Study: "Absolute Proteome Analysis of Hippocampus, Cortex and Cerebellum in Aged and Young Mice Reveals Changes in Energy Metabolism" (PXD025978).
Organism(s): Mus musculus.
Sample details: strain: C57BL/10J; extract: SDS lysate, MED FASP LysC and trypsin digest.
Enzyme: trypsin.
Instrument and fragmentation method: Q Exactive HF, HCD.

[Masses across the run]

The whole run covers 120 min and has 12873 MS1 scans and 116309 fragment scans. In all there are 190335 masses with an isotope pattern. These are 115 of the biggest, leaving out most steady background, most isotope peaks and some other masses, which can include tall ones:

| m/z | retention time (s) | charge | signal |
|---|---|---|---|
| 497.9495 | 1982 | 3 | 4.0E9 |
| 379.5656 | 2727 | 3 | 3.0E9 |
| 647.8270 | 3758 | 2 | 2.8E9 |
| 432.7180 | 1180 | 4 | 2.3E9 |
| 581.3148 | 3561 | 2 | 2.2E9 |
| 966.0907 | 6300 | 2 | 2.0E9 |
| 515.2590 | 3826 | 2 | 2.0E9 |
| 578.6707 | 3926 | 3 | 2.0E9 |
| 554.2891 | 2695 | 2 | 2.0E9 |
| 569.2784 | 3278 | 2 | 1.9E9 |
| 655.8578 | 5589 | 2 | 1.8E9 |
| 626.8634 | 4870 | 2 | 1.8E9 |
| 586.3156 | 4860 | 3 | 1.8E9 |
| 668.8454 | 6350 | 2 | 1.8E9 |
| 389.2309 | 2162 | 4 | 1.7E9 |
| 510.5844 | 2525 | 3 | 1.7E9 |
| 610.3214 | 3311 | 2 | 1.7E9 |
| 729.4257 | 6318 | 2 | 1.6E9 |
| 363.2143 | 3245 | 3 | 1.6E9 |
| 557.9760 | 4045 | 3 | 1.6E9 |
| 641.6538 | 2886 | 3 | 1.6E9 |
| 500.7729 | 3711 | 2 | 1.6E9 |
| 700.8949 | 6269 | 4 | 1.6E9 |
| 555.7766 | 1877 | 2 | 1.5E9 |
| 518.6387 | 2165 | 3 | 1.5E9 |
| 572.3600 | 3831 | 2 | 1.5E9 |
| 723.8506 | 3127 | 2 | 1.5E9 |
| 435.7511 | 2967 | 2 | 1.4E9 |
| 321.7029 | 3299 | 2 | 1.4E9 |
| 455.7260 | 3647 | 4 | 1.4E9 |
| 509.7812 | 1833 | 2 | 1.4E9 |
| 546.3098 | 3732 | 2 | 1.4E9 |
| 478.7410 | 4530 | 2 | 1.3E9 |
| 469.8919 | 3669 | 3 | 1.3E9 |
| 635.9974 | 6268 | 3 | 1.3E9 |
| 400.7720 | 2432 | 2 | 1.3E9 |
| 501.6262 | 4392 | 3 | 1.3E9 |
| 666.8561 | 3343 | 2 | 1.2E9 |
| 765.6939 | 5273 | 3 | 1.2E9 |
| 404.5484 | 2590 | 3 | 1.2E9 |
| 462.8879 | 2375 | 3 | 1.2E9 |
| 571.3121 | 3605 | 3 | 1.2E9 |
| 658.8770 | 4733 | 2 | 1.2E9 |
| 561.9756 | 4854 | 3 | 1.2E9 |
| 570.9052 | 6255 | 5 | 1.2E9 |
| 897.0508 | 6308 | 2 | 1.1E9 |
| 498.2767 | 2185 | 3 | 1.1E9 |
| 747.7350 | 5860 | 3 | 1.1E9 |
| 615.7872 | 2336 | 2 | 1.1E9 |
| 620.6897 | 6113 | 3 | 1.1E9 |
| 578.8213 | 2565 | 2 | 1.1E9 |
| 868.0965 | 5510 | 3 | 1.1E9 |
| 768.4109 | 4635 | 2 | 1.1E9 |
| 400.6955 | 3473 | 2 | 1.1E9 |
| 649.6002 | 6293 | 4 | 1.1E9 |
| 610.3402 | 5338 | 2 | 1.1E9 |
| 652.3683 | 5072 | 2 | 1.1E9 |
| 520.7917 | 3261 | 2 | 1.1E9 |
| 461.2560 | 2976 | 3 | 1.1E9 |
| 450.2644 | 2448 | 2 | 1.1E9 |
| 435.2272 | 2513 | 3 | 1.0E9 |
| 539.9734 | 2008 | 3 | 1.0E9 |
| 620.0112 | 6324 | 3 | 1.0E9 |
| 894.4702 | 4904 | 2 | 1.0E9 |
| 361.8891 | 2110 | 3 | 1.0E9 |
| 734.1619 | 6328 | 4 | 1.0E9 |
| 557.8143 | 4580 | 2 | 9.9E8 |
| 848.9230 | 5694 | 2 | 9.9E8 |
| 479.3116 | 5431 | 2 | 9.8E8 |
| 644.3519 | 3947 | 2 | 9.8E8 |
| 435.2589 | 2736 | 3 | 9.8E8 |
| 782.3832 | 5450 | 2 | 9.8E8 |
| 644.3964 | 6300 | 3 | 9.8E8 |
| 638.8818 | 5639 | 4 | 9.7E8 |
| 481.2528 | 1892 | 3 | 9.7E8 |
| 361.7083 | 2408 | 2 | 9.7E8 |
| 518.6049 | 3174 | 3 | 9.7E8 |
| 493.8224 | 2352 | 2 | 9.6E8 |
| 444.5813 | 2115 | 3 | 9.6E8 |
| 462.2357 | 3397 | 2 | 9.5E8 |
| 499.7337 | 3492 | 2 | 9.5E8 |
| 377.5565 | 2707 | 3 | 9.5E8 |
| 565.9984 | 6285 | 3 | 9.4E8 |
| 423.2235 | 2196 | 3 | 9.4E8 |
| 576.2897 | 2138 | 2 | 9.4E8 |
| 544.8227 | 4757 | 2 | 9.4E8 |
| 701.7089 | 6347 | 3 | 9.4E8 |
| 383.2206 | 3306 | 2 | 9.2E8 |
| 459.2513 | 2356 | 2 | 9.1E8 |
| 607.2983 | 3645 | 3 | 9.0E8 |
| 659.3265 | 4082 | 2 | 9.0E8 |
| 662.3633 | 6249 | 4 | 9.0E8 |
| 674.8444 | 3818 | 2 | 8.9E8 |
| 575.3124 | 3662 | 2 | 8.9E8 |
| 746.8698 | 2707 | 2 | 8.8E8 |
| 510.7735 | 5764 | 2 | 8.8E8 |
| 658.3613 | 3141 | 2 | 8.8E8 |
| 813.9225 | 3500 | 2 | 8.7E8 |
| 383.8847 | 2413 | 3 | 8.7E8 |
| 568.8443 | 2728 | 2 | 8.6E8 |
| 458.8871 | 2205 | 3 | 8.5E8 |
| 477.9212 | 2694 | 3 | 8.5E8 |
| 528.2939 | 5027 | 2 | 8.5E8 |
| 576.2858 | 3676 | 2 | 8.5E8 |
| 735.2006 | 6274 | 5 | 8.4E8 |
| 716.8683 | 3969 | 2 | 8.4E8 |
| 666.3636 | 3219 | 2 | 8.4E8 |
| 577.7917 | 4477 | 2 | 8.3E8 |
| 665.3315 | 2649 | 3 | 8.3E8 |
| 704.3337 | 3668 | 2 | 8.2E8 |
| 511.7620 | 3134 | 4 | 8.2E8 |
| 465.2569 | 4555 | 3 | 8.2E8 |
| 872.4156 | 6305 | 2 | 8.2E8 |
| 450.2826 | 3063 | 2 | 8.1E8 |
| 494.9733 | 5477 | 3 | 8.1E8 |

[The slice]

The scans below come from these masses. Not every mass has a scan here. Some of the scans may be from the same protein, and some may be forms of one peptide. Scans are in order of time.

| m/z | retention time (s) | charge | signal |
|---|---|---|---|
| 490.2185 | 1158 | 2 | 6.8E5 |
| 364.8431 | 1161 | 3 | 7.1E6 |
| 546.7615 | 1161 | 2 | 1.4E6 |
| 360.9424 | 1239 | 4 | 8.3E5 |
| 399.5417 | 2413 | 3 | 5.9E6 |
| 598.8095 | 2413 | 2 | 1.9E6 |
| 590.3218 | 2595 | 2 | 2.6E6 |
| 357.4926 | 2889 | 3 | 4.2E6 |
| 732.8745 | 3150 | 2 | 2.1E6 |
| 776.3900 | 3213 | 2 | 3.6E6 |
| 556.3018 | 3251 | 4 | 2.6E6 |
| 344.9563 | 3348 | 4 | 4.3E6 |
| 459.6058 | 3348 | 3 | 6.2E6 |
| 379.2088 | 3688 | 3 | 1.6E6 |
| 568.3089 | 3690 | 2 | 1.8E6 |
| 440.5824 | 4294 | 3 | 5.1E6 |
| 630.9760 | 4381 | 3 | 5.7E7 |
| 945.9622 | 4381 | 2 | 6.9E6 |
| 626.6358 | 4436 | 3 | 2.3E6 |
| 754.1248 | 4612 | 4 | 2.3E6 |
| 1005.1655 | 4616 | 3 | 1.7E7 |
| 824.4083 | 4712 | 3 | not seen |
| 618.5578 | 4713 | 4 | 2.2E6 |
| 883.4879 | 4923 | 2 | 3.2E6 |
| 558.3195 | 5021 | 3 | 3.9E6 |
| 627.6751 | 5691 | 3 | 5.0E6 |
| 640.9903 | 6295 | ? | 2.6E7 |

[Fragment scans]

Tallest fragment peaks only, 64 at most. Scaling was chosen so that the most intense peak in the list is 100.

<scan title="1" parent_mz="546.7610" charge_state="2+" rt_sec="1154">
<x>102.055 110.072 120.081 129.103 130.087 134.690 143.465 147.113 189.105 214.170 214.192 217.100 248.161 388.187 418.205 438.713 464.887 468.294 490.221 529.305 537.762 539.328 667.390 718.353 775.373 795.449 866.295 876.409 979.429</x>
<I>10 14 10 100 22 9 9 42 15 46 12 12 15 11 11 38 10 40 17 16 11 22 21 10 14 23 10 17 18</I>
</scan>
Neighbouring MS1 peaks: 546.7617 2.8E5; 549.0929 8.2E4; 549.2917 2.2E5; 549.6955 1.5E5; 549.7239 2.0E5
Peaks accounted for: y1-H2O (129.103), y1 (147.113), y8^2 (438.713), y1-NH3 (130.087), y9 (979.429), y9^2 (490.221), y8 (876.409), a2 (189.105), imm(H) (110.072), y7 (775.373), b2 (217.100), p-H2O^2 (537.762), y7^2 (388.187), y6 (718.353), imm(E) (102.055)
Assignment: LCTGHEYAAK
Conf.: 99%
Protein: Calcium/calmodulin-dependent protein kinase type II subunit beta (Camk2b, P28652)

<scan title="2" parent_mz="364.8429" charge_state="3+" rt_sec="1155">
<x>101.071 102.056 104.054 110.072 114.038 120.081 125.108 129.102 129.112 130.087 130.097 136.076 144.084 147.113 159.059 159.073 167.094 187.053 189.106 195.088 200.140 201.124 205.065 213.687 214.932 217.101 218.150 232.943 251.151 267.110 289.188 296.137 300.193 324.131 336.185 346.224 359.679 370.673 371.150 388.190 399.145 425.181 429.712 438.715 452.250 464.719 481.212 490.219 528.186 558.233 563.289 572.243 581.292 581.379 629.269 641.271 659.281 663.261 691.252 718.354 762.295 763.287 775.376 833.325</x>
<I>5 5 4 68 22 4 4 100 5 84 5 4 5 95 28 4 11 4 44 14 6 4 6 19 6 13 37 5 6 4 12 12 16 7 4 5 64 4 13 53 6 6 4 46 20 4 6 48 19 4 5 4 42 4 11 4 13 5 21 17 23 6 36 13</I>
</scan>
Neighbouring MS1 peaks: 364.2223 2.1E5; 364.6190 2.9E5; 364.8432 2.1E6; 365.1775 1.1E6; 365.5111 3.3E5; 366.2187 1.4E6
The same neutral mass as scan 1, at another charge and at about the same time. Shared peaks include scan 1's b2, y1, y6, y7, y7^2, y8^2 and y9^2.
Peaks accounted for: y1-H2O (129.102), y1 (147.113), y1-NH3 (130.087), imm(H) (110.072), y6^2 (359.679), y7^2 (388.190), y9^2 (490.219), y8^2 (438.715), a2 (189.106), y5 (581.292), y2 (218.150), y7 (775.376), y4 (452.250), y6 (718.354), int(GH) (195.088), b2 (217.101), int(TGH) (296.137), y3 (289.188), int(GH-CO) (167.094), int(GHE) (324.131), int(CTGH) (399.145), y9-H2O^2 (481.212), y2-H2O (200.140), int(CT) (205.065), int(TGHE) (425.181), y5-H2O (563.289), imm(E) (102.056), imm(Y) (136.076), int(HE) (267.110), int(CT-H2O) (187.053), y8-H2O^2 (429.712), b6 (641.271), y2-NH3 (201.124)
Assignment: LCTGHEYAAK
Conf.: 99%
Protein: Calcium/calmodulin-dependent protein kinase type II subunit beta (Camk2b, P28652)

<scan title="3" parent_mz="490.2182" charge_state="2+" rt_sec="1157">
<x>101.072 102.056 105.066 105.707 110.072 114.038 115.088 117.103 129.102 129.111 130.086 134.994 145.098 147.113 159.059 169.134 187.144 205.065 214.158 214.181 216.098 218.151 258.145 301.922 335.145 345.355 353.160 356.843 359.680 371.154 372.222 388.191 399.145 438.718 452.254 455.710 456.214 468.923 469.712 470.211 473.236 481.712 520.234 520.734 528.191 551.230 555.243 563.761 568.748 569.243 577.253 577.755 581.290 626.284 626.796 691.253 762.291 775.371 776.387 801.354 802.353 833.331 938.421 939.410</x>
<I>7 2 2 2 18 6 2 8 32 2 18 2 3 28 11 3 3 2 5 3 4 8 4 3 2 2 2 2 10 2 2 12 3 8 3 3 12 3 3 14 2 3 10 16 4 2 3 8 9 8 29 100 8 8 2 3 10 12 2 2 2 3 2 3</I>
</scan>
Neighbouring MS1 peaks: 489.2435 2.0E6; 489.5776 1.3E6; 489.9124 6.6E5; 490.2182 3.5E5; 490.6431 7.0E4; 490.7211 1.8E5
Relative to scan 2, the neutral mass is about 113.09 Da lighter. Shared peaks include scan 2's y1, y2, y4, y5, y6^2, y7, y7^2 and y8^2. Moved by the same mass: that scan's b6 to 528.191 (b5 here).
Peaks accounted for: y1-H2O (129.102), y1 (147.113), y1-NH3 (130.086), imm(H) (110.072), y7 (775.371), y7^2 (388.191), b7 (762.291), y6^2 (359.680), y5 (581.290), y2 (218.151), y8^2 (438.718), b5 (528.191), b4 (399.145), b6 (691.253), y4 (452.254), b8 (833.331), p-NH3^2 (481.712), a4 (371.154), imm(E) (102.056), b2 (205.065)
Assignment: CTGHEYAAK
Conf.: 99%
Protein: Calcium/calmodulin-dependent protein kinase type II subunit beta (Camk2b, P28652)

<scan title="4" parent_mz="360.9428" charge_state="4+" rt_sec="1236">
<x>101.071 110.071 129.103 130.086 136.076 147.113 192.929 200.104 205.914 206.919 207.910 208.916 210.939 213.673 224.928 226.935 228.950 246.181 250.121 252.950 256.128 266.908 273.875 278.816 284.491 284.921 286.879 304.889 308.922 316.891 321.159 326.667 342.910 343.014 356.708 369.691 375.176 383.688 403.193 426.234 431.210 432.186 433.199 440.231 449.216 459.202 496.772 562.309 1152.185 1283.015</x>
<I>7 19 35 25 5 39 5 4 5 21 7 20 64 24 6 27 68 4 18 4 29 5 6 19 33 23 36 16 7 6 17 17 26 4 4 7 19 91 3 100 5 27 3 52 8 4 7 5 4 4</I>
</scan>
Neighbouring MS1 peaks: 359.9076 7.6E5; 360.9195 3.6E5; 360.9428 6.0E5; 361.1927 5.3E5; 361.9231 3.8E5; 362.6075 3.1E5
Peaks accounted for: b6^2 (383.688), b7^2 (440.231), y1 (147.113), y1-H2O (129.103), b6^3 (256.128), y4-NH3 (432.186), y1-NH3 (130.086), b6-NH3^2 (375.176), imm(H) (110.071), y2 (250.121), b5^2 (326.667), y3 (321.159), y4 (449.216), imm(Q) (101.071), b8^2 (496.772), y4-H2O (431.210)
Assignment: RSDRHNLLQACK
Conf.: 99%
Protein: Structural maintenance of chromosomes protein 1A (Smc1a, Q9CU62)

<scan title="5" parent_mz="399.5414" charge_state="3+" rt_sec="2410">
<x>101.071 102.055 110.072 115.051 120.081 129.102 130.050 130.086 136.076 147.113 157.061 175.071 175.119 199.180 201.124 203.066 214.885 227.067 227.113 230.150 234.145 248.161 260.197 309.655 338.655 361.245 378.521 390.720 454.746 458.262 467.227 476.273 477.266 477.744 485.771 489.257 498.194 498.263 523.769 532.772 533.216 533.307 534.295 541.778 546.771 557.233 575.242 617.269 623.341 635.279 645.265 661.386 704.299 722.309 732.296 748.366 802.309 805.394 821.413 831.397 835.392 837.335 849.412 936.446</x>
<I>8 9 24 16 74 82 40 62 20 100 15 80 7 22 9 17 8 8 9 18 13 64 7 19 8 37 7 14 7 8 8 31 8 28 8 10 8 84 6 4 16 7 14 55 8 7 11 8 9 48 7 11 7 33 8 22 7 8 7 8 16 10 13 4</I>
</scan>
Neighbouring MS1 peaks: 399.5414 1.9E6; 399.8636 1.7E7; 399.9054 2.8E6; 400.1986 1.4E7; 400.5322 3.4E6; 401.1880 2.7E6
Peaks accounted for: y1 (147.113), y1-H2O (129.102), y1-NH3 (130.086), imm(Y) (136.076), b5 (533.216), y4-NH3 (534.295), imm(Q) (101.071), y4-H2O (533.307), y2 (260.197)
Assignment: TGRDCIQYIK
Conf.: 90%
Protein: Structural maintenance of chromosomes protein 1A (Smc1a, Q9CU62)

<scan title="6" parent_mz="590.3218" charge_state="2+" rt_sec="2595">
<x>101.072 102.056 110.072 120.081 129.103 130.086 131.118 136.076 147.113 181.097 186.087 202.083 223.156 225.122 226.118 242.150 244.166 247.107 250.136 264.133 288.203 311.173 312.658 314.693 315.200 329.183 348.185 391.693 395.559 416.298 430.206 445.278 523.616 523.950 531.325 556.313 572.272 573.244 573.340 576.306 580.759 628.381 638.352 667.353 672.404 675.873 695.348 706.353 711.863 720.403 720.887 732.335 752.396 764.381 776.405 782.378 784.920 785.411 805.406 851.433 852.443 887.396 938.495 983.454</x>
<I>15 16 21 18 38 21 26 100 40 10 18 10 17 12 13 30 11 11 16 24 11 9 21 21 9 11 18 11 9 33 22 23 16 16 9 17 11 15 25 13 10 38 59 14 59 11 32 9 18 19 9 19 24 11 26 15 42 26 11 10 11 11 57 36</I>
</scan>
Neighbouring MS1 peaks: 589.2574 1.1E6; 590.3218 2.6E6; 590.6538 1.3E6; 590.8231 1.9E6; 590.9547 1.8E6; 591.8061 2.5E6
Peaks accounted for: y6 (638.352), y9 (938.495), y1 (147.113), y1-H2O (129.103), b2 (242.150), y7 (752.396), y1-NH3 (130.086), imm(E) (102.056), imm(Q) (101.072), b2-NH3 (225.122), y2 (244.166), b3 (329.183), b3-H2O (311.173), y3 (315.200)
Assignment: LQSVNPPEAPK
Conf.: 99%
Protein: G-patch domain and KOW motifs-containing protein (Gpkow, Q56A08)

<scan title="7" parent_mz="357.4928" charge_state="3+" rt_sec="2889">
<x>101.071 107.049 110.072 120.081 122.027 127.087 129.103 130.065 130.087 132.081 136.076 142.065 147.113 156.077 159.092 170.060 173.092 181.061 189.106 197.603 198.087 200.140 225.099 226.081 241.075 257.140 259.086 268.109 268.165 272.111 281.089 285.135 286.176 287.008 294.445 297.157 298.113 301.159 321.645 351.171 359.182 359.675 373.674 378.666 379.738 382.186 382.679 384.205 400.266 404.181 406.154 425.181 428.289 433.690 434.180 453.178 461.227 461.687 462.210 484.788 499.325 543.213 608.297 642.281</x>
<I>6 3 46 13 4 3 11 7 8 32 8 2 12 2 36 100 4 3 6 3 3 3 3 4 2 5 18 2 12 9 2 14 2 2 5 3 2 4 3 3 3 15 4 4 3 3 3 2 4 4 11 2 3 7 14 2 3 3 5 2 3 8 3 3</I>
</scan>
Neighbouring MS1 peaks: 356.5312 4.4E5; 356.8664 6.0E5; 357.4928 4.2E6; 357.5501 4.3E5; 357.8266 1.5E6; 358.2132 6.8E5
Peaks accounted for: imm(H) (110.072), imm(W) (159.092), y2 (259.086), y7-NH3^2 (434.180), imm(F) (120.081), y3 (406.154), y4^2 (272.111), y4 (543.213), imm(Q) (101.071), y6^2 (378.666), y1 (122.027), y5^2 (321.645), y5 (642.281), y2-H2O (241.075), int(VHF) (384.205)
Assignment: WQNVHFHC
Conf.: 99%
Protein: Calcium/calmodulin-dependent protein kinase type II subunit beta (Camk2b, P28652)

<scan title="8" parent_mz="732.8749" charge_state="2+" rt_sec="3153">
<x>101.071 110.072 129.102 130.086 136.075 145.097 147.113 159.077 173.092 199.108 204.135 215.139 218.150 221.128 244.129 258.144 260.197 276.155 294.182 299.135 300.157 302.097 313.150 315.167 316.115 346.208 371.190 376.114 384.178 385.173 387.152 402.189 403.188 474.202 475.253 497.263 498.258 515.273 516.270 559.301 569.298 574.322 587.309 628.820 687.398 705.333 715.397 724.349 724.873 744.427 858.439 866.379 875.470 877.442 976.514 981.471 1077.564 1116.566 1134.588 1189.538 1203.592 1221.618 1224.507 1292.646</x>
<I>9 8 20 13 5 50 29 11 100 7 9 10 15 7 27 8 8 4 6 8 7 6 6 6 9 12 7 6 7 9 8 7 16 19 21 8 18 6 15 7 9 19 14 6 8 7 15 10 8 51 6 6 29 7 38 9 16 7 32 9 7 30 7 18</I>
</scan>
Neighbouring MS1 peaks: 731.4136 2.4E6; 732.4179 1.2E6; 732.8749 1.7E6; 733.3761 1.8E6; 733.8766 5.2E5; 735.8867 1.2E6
Peaks accounted for: b2 (173.092), y7 (744.427), a2 (145.097), y9 (976.514), y11 (1134.588), y12 (1221.618), y8 (875.470), y1 (147.113), b3 (244.129), y4 (475.253), y1-H2O (129.102), y5 (574.322), y13 (1292.646), y10 (1077.564), y2 (218.150), y1-NH3 (130.086), y3 (346.208), int(AS) (159.077), imm(Q) (101.071), y6 (687.398), y12-H2O (1203.592), y11-H2O (1116.566), y8-NH3 (858.439), b4-H2O (313.150)
Assignment: TAASGTTMGLVEQAK
Conf.: 99%
Protein: Calcium/calmodulin-dependent protein kinase type II subunit beta (Camk2b, P28652)

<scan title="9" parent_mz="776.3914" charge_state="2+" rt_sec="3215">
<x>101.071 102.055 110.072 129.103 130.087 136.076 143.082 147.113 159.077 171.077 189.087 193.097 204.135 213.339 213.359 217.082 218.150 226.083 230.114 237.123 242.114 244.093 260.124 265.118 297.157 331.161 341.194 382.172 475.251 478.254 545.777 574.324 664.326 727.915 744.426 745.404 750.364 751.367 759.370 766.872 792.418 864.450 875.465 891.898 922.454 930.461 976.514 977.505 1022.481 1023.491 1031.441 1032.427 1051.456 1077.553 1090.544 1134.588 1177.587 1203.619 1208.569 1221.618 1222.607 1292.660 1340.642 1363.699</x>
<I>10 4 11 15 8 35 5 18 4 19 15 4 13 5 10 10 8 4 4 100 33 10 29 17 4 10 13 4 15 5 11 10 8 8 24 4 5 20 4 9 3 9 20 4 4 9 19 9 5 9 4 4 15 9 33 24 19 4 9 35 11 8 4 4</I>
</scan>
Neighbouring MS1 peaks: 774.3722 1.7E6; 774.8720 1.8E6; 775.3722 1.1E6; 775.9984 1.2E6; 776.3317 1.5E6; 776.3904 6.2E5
Relative to scan 8, this peptide measures about 87.03 Da heavier. Recurring here: that scan's y5, y7, y8, y9, y10, y11, y12 and y13. Shifted by that mass: that scan's b2 to 260.124 (b3 here), b3 to 331.161 (b4 here).
Peaks accounted for: y12 (1221.618), b3-H2O (242.114), b3 (260.124), y7 (744.426), y11 (1134.588), y8 (875.465), y9 (976.514), b2-H2O (171.077), y1 (147.113), y4 (475.251), y1-H2O (129.103), b2 (189.087), imm(Q) (101.071), y5 (574.324), b4 (331.161), y10 (1077.553), y2 (218.150), y1-NH3 (130.087), y13 (1292.660), y12-H2O (1203.619), imm(E) (102.055), int(AAS) (230.114), y14 (1363.699)
Assignment: STAASGTTMGLVEQAK
Conf.: 99%
Protein: Calcium/calmodulin-dependent protein kinase type II subunit beta (Camk2b, P28652)

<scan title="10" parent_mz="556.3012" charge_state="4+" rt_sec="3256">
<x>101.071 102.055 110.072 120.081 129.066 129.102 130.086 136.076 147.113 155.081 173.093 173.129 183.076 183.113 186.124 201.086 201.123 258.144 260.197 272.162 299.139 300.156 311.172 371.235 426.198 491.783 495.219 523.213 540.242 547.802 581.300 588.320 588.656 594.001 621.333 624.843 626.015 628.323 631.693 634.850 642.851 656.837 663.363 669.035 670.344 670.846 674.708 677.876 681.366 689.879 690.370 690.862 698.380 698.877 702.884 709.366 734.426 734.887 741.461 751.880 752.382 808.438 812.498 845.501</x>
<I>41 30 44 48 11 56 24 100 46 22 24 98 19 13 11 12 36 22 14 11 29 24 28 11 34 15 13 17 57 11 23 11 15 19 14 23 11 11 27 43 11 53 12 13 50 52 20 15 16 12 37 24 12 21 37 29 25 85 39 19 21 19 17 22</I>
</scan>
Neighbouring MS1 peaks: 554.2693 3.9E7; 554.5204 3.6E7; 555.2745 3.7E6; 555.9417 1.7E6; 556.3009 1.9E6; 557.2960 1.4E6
Peaks accounted for: y1-H2O (129.102), y1 (147.113), imm(H) (110.072), y11^2 (634.850), imm(Q) (101.071), y12-NH3^2 (690.370), a1 (102.055), b6-H2O (709.366), y16^3 (631.693), y1-NH3 (130.086), b5^2 (300.156), a2 (173.093), b5-H2O (581.300), y7 (845.501), y12^2 (698.877), y17^3 (674.708), b2-H2O (183.076), y15^3 (594.001), b7-H2O (808.438), y8^2 (491.783), y2 (260.197), y18^3 (698.380), y12-H2O^2 (689.879), b2 (201.086)
Assignment: EAELRQVQSQAHGLQMRLK
Conf.: 99%
Protein: Structural maintenance of chromosomes protein 1A (Smc1a, Q9CU62)

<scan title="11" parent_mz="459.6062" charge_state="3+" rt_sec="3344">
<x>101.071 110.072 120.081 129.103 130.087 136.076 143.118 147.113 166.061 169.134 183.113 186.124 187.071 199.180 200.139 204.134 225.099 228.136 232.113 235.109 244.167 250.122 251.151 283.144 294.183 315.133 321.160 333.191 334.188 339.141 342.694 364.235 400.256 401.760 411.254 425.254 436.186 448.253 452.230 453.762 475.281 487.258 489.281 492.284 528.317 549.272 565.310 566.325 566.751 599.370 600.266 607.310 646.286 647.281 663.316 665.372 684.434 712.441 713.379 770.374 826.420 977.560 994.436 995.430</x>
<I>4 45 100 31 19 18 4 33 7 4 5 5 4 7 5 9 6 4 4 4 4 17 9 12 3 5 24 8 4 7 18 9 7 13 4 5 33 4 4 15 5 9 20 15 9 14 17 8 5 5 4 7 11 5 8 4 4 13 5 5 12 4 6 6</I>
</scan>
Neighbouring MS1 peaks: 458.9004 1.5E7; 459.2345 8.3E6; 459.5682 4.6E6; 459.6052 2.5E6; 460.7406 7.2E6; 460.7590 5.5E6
Peaks accounted for: imm(H) (110.072), y1 (147.113), y1-H2O (129.103), b9^2 (489.281), y1-NH3 (130.087), b8^2 (453.762), b6 (712.441), y2 (204.134), int(LIH) (364.235), y6 (528.317), y7^2 (333.191), y4 (400.256), b7^2 (425.254), b3^2 (186.124), b9 (977.560), y7 (665.372)
Assignment: TLRDLIHGAPVGK
Conf.: 99%
Protein: Structural maintenance of chromosomes protein 1A (Smc1a, Q9CU62)

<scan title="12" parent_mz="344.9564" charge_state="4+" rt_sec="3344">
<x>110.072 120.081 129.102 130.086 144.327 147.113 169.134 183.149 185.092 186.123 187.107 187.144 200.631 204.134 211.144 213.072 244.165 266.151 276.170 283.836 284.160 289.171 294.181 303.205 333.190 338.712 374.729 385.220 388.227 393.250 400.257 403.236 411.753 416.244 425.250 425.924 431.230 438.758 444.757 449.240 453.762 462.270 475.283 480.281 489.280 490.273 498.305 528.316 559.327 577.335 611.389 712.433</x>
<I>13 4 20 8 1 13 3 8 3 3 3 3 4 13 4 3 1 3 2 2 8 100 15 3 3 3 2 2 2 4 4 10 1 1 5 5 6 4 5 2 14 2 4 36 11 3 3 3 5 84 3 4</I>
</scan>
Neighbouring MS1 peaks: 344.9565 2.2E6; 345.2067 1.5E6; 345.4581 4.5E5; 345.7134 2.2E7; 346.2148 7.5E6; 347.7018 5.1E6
The same neutral mass as scan 11, in a different charge state and at about the same time. Recurring here: that scan's b7^2, b8^2, b9^2, y1, y2, y4, y6 and y7^2.
Peaks accounted for: b9-H2O^2 (480.281), y1-H2O (129.102), b8^2 (453.762), imm(H) (110.072), y1 (147.113), y2 (204.134), b9^2 (489.280), y1-NH3 (130.086), y12^3 (425.924), b7^2 (425.250), b8-H2O^2 (444.757), y4^2 (200.631), b6 (712.433), y4 (400.257), y2-NH3 (187.107), y7^2 (333.190), y3 (303.205), a2 (187.144), b3^2 (186.123), y6 (528.316), int(LRDL) (498.305), y11^3 (388.227), int(LRD) (385.220), b7^3 (283.836), b7-H2O^2 (416.244)
Assignment: TLRDLIHGAPVGK
Conf.: 99%
Protein: Structural maintenance of chromosomes protein 1A (Smc1a, Q9CU62)

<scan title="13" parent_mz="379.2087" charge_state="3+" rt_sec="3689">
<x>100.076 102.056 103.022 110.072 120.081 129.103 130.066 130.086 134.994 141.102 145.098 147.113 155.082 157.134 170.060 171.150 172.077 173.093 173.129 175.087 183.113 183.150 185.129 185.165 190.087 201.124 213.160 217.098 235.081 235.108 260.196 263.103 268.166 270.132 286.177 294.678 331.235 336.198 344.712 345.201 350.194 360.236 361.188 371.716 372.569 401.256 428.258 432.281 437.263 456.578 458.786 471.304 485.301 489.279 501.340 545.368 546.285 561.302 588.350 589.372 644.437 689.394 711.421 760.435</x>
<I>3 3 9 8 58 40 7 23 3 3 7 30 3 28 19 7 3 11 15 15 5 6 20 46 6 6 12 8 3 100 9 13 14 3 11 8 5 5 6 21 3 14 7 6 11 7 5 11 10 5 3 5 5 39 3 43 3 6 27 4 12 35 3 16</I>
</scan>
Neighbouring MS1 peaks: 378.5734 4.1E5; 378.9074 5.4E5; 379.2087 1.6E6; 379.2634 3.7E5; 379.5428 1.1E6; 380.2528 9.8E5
Peaks accounted for: a2 (235.108), imm(F) (120.081), y1-H2O (129.103), y4 (489.279), y6 (689.394), y1 (147.113), int(LA-CO) (157.134), y5 (588.350), y1-NH3 (130.086), y6^2 (345.201), int(LA) (185.129), y7 (760.435), int(TV-CO) (173.129), y3 (360.236), int(LAT-H2O) (268.166), b2 (263.103), int(LAT) (286.177), int(AT) (173.093), y8^2 (437.263), y5^2 (294.678), int(AT-CO) (145.098), y7-H2O^2 (371.716), int(TV) (201.124), y6-H2O^2 (336.198), int(TV-H2O) (183.113), y8-H2O^2 (428.258), int(AT-H2O) (155.082), imm(E) (102.056)
Assignment: DFLATVEGRK
Conf.: 99%
Protein: G-patch domain and KOW motifs-containing protein (Gpkow, Q56A08)

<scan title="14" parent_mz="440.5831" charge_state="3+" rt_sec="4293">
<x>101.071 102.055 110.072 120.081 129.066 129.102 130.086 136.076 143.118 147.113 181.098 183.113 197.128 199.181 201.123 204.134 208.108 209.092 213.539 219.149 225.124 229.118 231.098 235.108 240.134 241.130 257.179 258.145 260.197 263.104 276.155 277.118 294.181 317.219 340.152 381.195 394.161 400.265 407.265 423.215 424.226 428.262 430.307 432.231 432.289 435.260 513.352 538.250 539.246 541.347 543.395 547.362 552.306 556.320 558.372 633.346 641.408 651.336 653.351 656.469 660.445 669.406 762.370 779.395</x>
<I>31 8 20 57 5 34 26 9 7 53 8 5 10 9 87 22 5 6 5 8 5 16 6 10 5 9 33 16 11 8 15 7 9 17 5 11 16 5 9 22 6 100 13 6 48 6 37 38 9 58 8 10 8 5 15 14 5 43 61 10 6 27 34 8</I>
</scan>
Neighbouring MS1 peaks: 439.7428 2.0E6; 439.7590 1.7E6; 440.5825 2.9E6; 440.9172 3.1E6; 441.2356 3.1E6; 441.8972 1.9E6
Peaks accounted for: b4 (428.262), int(LD-CO) (201.123), b5 (541.347), imm(F) (120.081), y1 (147.113), y5 (651.336), y4 (538.250), a5 (513.352), y1-H2O (129.102), y6-NH3 (762.370), imm(Q) (101.071), b6 (669.406), y1-NH3 (130.086), y2-H2O (258.145), int(LD) (229.118), y2 (276.155), y6-H2O^2 (381.195), int(DF-CO) (235.108), b2-NH3 (241.130), y6 (779.395), imm(E) (102.055), int(DF) (263.104), int(FE) (277.118), a6 (641.408), a4 (400.265)
Assignment: TRLGIQLDFEK
Conf.: 99%
Protein: Structural maintenance of chromosomes protein 1A (Smc1a, Q9CU62)

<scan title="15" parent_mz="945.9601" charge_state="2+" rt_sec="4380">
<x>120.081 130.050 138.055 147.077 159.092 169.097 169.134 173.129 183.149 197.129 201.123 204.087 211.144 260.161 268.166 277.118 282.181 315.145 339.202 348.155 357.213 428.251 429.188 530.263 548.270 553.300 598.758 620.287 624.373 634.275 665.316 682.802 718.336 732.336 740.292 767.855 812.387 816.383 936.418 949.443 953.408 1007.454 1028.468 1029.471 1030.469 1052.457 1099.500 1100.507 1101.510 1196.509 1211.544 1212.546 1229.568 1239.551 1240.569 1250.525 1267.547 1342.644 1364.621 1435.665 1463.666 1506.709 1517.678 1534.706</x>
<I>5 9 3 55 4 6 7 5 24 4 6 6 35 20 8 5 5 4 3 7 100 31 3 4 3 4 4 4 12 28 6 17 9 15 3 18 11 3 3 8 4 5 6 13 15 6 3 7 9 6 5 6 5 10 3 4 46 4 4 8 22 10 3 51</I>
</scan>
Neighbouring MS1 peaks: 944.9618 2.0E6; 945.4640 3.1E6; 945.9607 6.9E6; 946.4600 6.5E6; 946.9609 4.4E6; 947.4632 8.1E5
Peaks accounted for: y3 (357.213), y1 (147.077), b14 (1534.706), b11 (1267.547), int(PL) (211.144), y4 (428.251), b11^2 (634.275), int(PL-CO) (183.149), b13 (1463.666), y2 (260.161), b14^2 (767.855), b12^2 (682.802), b13^2 (732.336), y6 (624.373), b6 (812.387), a14 (1506.709), a11 (1239.551), y1-NH3 (130.050), b7 (949.443), a13 (1435.665), int(APV) (268.166), int(PV-CO) (169.134), b5 (665.316), b10 (1196.509), b8 (1052.457), int(AP) (169.097), int(APL) (282.181), imm(F) (120.081), int(PV) (197.129), imm(W) (159.092), b2 (315.145), b10^2 (598.758), b11-NH3 (1250.525), b15^2 (816.383), b14-NH3 (1517.678), b3 (429.188), y3-H2O (339.202)
Assignment: WQNVHFHCSGAPVAPLQ
Conf.: 99%
Protein: Calcium/calmodulin-dependent protein kinase type II subunit beta (Camk2b, P28652)

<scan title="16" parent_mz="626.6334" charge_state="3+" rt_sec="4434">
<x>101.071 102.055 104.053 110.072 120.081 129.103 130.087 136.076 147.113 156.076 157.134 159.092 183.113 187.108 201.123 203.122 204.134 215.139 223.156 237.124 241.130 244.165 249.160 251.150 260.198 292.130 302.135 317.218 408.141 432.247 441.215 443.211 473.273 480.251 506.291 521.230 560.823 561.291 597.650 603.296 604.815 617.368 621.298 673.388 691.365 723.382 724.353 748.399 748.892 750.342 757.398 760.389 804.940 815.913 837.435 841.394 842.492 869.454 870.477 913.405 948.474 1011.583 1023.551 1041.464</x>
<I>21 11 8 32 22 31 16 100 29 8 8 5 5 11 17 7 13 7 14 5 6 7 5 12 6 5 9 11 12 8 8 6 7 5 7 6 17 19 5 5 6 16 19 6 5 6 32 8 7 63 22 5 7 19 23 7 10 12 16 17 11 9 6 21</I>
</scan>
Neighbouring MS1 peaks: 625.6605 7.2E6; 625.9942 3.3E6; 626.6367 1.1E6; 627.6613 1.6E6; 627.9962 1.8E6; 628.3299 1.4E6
Peaks accounted for: imm(Y) (136.076), b6 (750.342), y6 (724.353), y1-H2O (129.103), y1 (147.113), y7 (837.435), imm(F) (120.081), b8 (1041.464), imm(Q) (101.071), b5 (621.298), y5 (561.291), b7 (913.405), y1-NH3 (130.087), y2 (204.134), int(DEY) (408.141), y8-NH3 (948.474), y2-NH3 (187.108), y3 (317.218), imm(E) (102.055), y4 (432.247), b2-NH3 (241.130), int(YQ) (292.130)
Assignment: TRFTDEYQLYEDIGK
Conf.: 99%
Protein: Calcium/calmodulin-dependent protein kinase type II subunit beta (Camk2b, P28652)

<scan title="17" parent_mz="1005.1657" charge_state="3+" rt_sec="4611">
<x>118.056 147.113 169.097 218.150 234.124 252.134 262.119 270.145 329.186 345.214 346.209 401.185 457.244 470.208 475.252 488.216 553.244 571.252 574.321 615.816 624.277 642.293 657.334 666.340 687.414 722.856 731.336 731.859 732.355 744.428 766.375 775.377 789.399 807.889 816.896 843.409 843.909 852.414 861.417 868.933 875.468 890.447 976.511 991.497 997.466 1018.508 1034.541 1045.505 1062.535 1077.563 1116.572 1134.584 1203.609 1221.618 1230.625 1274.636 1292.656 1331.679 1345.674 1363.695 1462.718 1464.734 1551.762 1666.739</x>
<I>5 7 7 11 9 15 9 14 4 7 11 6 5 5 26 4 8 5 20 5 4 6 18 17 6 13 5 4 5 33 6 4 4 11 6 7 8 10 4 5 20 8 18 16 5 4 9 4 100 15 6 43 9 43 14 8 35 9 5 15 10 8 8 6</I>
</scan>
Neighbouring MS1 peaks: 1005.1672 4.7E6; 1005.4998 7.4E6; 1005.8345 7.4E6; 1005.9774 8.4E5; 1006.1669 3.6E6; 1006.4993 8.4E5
Compared with scan 9, the neutral mass is about 1461.71 Da heavier. Shared peaks include that scan's y7, y8, y9, y10, y11, y12, y13 and y14.
Peaks accounted for: b10 (1062.535), y12 (1221.618), y11 (1134.584), y13 (1292.656), y7 (744.428), y4 (475.252), y8 (875.468), y5 (574.321), y9 (976.511), b13-H2O^2 (657.334), b13^2 (666.340), b9 (991.497), y10 (1077.563), int(TAP-H2O) (252.134), y14 (1363.695), int(TAP) (270.145), b12 (1230.625), b14-H2O^2 (722.856), y2 (218.150), y3 (346.209), b17-H2O^2 (852.414), b14 (1462.718), y12-H2O (1203.609), b13 (1331.679), a2 (234.124), b2 (262.119), a10 (1034.541), y13-H2O (1274.636), y15 (1464.734), y16 (1551.762), b8 (890.447), y1 (147.113), int(AP) (169.097), b15-H2O^2 (766.375), y11-H2O (1116.572), int(PATM) (401.185), b16-H2O^2 (816.896), b12^2 (615.816), y4-H2O (457.244), y14-H2O (1345.674), b14^2+i (732.355), b10-NH3 (1045.505), b15^2 (775.377), b14^2 (731.859), b17^2 (861.417), b5-NH3 (488.216), y3-NH3 (329.186), b7 (789.399)
Assignment: NFSVGRQTTAPATMSTAASGTTMGLVEQAK
Conf.: 99%
Protein: Calcium/calmodulin-dependent protein kinase type II subunit beta (Camk2b, P28652)

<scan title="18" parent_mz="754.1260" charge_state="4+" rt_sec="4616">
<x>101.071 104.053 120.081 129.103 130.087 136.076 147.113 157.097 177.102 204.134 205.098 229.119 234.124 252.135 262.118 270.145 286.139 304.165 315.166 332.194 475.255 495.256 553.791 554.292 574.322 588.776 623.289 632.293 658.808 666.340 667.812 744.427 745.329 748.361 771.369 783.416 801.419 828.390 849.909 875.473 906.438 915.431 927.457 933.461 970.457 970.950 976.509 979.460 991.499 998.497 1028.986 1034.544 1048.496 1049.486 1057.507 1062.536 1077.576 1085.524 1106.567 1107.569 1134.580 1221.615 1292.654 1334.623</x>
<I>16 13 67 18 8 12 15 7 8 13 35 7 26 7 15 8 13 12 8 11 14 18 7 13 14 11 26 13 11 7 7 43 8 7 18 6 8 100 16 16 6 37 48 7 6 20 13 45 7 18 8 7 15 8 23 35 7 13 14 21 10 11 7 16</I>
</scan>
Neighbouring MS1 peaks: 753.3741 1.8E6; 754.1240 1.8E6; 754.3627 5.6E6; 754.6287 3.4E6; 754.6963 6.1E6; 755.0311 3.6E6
The same neutral mass as scan 17, in a different charge state and at about the same time. Recurring here: scan 17's y5, y7, y8, y9, y10, y11, y12 and y13.
Peaks accounted for: imm(F) (120.081), y7 (744.427), b10 (1062.536), a2 (234.124), y1-H2O (129.103), y8 (875.473), imm(Q) (101.071), y1 (147.113), b2 (262.118), y5 (574.322), y4 (475.255), y9 (976.509), imm(M) (104.053), y12 (1221.615), y11 (1134.580), int(TAP) (270.145), y1-NH3 (130.087), y13 (1292.654), y10 (1077.576), b13^2 (666.340), b9 (991.499), a10 (1034.544), int(TAP-H2O) (252.135)
Assignment: NFSVGRQTTAPATMSTAASGTTMGLVEQAK
Conf.: 99%
Protein: Calcium/calmodulin-dependent protein kinase type II subunit beta (Camk2b, P28652)
Likely also present: FGVQMDRVDQSAVGFEYQGK/3 at m/z 754.36, with y2 (204.134), b2 (205.098), b3 (304.165), y3 (332.194), y4 (495.256), y6 (771.369), y7 (828.390), y8 (927.457), b8 (933.461), y9 (998.497), b9 (1048.496), y10 (1085.524), b12 (1334.623)

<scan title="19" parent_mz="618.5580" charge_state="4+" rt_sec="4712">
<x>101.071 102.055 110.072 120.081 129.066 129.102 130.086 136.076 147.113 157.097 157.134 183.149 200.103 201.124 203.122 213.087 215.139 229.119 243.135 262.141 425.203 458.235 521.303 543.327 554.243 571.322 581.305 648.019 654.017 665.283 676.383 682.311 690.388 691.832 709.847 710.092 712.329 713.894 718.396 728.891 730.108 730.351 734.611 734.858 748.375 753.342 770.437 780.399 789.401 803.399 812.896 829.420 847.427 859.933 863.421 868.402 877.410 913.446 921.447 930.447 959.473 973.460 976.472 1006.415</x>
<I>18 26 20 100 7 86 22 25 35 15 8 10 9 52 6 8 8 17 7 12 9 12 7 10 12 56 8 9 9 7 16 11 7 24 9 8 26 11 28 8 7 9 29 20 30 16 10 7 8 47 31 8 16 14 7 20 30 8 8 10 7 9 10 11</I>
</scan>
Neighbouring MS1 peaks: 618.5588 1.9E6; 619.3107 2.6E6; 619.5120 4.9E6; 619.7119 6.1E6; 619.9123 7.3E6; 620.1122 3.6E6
Peaks accounted for: imm(F) (120.081), y1-H2O (129.102), b5 (571.322), int(IS) (201.124), b14^2 (803.399), y1 (147.113), y14^2 (812.896), y15^2 (877.410), y13^2 (748.375), b6 (718.396), a1 (102.055), imm(Y) (136.076), y12^2 (691.832), y1-NH3 (130.086), y15-H2O^2 (868.402), imm(Q) (101.071), b7 (847.427), y6 (753.342), b15^2 (859.933), b4 (458.235), y4 (554.243), y2 (262.141), y5 (682.311), b8 (976.472), a5 (543.327), int(AQ) (200.103), b13-NH3^2 (730.351), y3 (425.203), b7-H2O (829.420), int(EI-CO) (215.139), y5-NH3 (665.283), b17^2 (959.473), int(EI) (243.135)
Assignment: ERTALFEEISRSGELAQEYDK
Conf.: 99%
Protein: Structural maintenance of chromosomes protein 1A (Smc1a, Q9CU62)

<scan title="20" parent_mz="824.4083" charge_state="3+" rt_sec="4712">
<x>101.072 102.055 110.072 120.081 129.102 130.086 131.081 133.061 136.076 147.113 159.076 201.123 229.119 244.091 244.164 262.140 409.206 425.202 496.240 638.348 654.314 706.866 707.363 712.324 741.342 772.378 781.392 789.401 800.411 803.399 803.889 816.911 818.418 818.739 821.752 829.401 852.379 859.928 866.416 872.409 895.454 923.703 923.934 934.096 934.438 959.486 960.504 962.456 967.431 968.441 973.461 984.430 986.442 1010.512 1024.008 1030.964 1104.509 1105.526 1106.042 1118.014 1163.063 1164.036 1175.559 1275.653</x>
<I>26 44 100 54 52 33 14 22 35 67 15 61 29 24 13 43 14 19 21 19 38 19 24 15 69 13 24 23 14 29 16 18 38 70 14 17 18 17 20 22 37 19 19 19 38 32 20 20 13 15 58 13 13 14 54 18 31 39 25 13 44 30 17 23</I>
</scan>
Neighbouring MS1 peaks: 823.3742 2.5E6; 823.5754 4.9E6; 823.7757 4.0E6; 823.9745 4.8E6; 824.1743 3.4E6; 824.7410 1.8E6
The same neutral mass as scan 19, at another charge and at about the same time. Recurring here: scan 19's b14^2, b15^2, b17^2, y1, y2 and y3.
Peaks accounted for: p-NH3^3 (818.739), y1 (147.113), imm(F) (120.081), b18^2 (1024.008), y1-H2O (129.102), a1 (102.055), b20^2 (1163.063), y2 (262.140), b19^2 (1105.526), b16^2 (895.454), imm(Y) (136.076), y1-NH3 (130.086), b17^2 (959.486), b14^2 (803.399), imm(Q) (101.072), y20^3 (781.392), y7 (866.416), y3 (425.202), b15^2 (859.928), y14-H2O^2 (803.889)
Assignment: ERTALFEEISRSGELAQEYDK
Conf.: 90%
Protein: Structural maintenance of chromosomes protein 1A (Smc1a, Q9CU62)
Likely also present: TGTLTQNRMTVAHMWFDNQIHEADTTEDQSGTSFDK/5 at m/z 823.37, with b2 (159.076), y3 (409.206), y4 (496.240), y7 (741.342), y9 (984.430)

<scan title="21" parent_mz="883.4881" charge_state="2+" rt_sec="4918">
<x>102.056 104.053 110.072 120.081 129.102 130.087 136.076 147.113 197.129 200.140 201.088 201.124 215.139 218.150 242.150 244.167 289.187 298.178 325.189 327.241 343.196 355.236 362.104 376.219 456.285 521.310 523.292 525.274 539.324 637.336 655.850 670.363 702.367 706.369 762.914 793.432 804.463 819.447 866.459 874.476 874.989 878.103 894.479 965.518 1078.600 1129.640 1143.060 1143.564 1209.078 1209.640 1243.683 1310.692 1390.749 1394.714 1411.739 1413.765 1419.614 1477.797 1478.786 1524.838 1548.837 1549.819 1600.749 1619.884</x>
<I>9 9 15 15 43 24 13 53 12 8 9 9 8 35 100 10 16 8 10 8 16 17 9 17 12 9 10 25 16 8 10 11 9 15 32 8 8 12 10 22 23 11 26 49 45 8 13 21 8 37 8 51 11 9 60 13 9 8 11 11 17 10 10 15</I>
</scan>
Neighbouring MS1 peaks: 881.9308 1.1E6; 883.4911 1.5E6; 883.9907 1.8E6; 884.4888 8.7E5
Peaks accounted for: b3 (242.150), y13 (1411.739), y1 (147.113), y12 (1310.692), y9 (965.518), y10 (1078.600), y1-H2O (129.102), y11 (1209.640), y2 (218.150), y14^2 (762.914), y8 (894.479), y1-NH3 (130.087), p-H2O^2 (874.476), b15 (1548.837), b4 (355.236), y4 (376.219), y3 (289.187), b6-H2O (539.324), y13^2 (706.369), imm(F) (120.081), int(LT-H2O) (197.129), b5 (456.285), y15^2 (819.447), y14 (1524.838), b7-H2O (670.363), b13 (1390.749), y5 (523.292), y12^2 (655.850), imm(M) (104.053), y2-NH3 (201.124), y13-NH3 (1394.714), y7 (793.432), int(LT) (215.139), b11 (1129.640), y6 (637.336), a4 (327.241), b12 (1243.683), y2-H2O (200.140), b14 (1477.797)
Assignment: GAILTTMLATRNFSAAK
Conf.: 99%
Protein: a variant or close relative of Calcium/calmodulin-dependent protein kinase type II subunit beta (Camk2b, P28652)

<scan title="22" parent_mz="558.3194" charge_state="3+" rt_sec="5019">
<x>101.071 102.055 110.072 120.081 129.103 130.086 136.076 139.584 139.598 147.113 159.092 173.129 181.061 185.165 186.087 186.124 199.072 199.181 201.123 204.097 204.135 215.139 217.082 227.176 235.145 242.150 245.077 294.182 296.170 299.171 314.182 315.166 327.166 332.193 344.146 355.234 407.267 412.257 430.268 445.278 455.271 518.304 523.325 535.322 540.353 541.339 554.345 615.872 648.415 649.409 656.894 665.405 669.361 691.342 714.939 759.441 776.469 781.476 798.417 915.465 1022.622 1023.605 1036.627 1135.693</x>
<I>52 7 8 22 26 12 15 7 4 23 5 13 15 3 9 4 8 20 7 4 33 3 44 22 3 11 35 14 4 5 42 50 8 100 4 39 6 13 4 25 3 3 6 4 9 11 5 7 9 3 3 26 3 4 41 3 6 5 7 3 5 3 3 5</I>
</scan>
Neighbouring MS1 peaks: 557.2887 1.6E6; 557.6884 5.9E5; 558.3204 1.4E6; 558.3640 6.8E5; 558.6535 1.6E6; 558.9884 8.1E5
Peaks accounted for: imm(Q) (101.071), a2 (217.082), y12^2 (714.939), int(LQL) (355.234), b2 (245.077), y3^2 (204.135), y11^2 (665.405), y1-H2O (129.103), y1 (147.113), imm(F) (120.081), y2 (294.182), y1-NH3 (130.086), y5 (648.415), b6-NH3^2 (327.166), y10^2 (615.872), imm(E) (102.055), b7 (798.417), y3 (407.267), y6 (776.469), int(AQV) (299.171), y4 (535.322), b3 (344.146), y6-NH3 (759.441), int(VRAQ) (455.271), y11-NH3^2 (656.894)
Assignment: DEVVRAQVQLQLFK
Conf.: 99%
Protein: Structural maintenance of chromosomes protein 1A (Smc1a, Q9CU62)

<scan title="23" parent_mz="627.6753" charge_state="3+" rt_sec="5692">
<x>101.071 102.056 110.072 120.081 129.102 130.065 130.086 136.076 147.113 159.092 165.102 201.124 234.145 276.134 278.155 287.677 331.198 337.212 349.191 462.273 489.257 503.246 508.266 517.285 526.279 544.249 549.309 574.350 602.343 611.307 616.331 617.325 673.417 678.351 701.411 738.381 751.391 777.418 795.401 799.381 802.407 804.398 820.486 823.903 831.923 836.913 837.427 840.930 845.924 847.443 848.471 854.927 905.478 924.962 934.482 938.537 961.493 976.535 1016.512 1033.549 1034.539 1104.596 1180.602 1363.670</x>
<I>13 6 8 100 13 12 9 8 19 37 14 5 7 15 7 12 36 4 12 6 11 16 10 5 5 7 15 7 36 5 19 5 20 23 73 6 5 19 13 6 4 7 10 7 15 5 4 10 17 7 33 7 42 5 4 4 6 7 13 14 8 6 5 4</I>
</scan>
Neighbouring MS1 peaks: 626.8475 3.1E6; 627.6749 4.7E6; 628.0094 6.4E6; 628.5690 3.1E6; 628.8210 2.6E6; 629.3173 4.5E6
Peaks accounted for: imm(F) (120.081), b6 (701.411), y9 (905.478), b5 (602.343), b7 (848.471), y6 (678.351), a6 (673.417), y7 (777.418), y1 (147.113), y5 (549.309), int(FQ) (276.134), b9 (1033.549), imm(Q) (101.071), y1-H2O (129.102), y3 (349.191), b4 (489.257), a7 (820.486), y10-H2O^2 (508.266), y1-NH3 (130.086), b8 (976.535), y2 (278.155), a5 (574.350), b10 (1104.596), y4 (462.273), imm(E) (102.056), b9^2 (517.285), int(SI) (201.124), y11 (1180.602)
Assignment: ARNFLVFQGAVESIAMK
Conf.: 99%
Protein: Structural maintenance of chromosomes protein 1A (Smc1a, Q9CU62)

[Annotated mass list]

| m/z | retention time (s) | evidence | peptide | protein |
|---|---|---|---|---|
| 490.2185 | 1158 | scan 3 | CTGHEYAAK | Camk2b |
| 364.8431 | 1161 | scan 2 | LCTGHEYAAK | Camk2b |
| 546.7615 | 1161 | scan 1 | LCTGHEYAAK | Camk2b |
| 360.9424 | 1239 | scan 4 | RSDRHNLLQACK | Smc1a |
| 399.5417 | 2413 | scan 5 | TGRDCIQYIK | Smc1a |
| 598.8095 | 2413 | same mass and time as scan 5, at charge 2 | TGRDCIQYIK | Smc1a |
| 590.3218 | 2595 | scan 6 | LQSVNPPEAPK | Gpkow |
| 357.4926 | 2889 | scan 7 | WQNVHFHC | Camk2b |
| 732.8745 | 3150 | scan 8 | TAASGTTMGLVEQAK | Camk2b |
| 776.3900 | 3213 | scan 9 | STAASGTTMGLVEQAK | Camk2b |
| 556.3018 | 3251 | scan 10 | EAELRQVQSQAHGLQMRLK | Smc1a |
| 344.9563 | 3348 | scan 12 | TLRDLIHGAPVGK | Smc1a |
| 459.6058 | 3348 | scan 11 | TLRDLIHGAPVGK | Smc1a |
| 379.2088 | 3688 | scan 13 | DFLATVEGRK | Gpkow |
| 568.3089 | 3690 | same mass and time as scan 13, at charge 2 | DFLATVEGRK | Gpkow |
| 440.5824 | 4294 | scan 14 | TRLGIQLDFEK | Smc1a |
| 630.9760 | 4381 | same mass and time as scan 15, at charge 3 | WQNVHFHCSGAPVAPLQ | Camk2b |
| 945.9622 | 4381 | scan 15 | WQNVHFHCSGAPVAPLQ | Camk2b |
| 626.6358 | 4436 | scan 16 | TRFTDEYQLYEDIGK | Camk2b |
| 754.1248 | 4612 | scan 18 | NFSVGRQTTAPATMSTAASGTTMGLVEQAK | Camk2b |
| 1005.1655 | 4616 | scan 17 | NFSVGRQTTAPATMSTAASGTTMGLVEQAK | Camk2b |
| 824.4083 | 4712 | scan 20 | ERTALFEEISRSGELAQEYDK | Smc1a |
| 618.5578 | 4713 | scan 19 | ERTALFEEISRSGELAQEYDK | Smc1a |
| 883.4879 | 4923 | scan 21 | GAILTTMLATRNFSAAK | a variant or close relative of Camk2b |
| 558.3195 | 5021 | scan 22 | DEVVRAQVQLQLFK | Smc1a |
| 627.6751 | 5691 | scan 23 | ARNFLVFQGAVESIAMK | Smc1a |
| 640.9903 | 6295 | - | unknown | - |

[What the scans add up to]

- Scans 1, 2, 3, 7, 8, 9, 15, 16, 17, 18 and 21: 9 peptides of Calcium/calmodulin-dependent protein kinase type II subunit beta (Camk2b, P28652) or of its close relatives.
- Scans 4, 5, 10, 11, 12, 14, 19, 20, 22 and 23: 8 peptides of Structural maintenance of chromosomes protein 1A (Smc1a, Q9CU62). These scans cover residues 60-72, 130-146, 150-170, 214-227, 552-561, 695-713, 815-825 and 923-934 of its 1233 residues.
- Scans 6 and 13: 2 peptides of G-patch domain and KOW motifs-containing protein (Gpkow, Q56A08). These scans cover residues 45-65 of its 488 residues.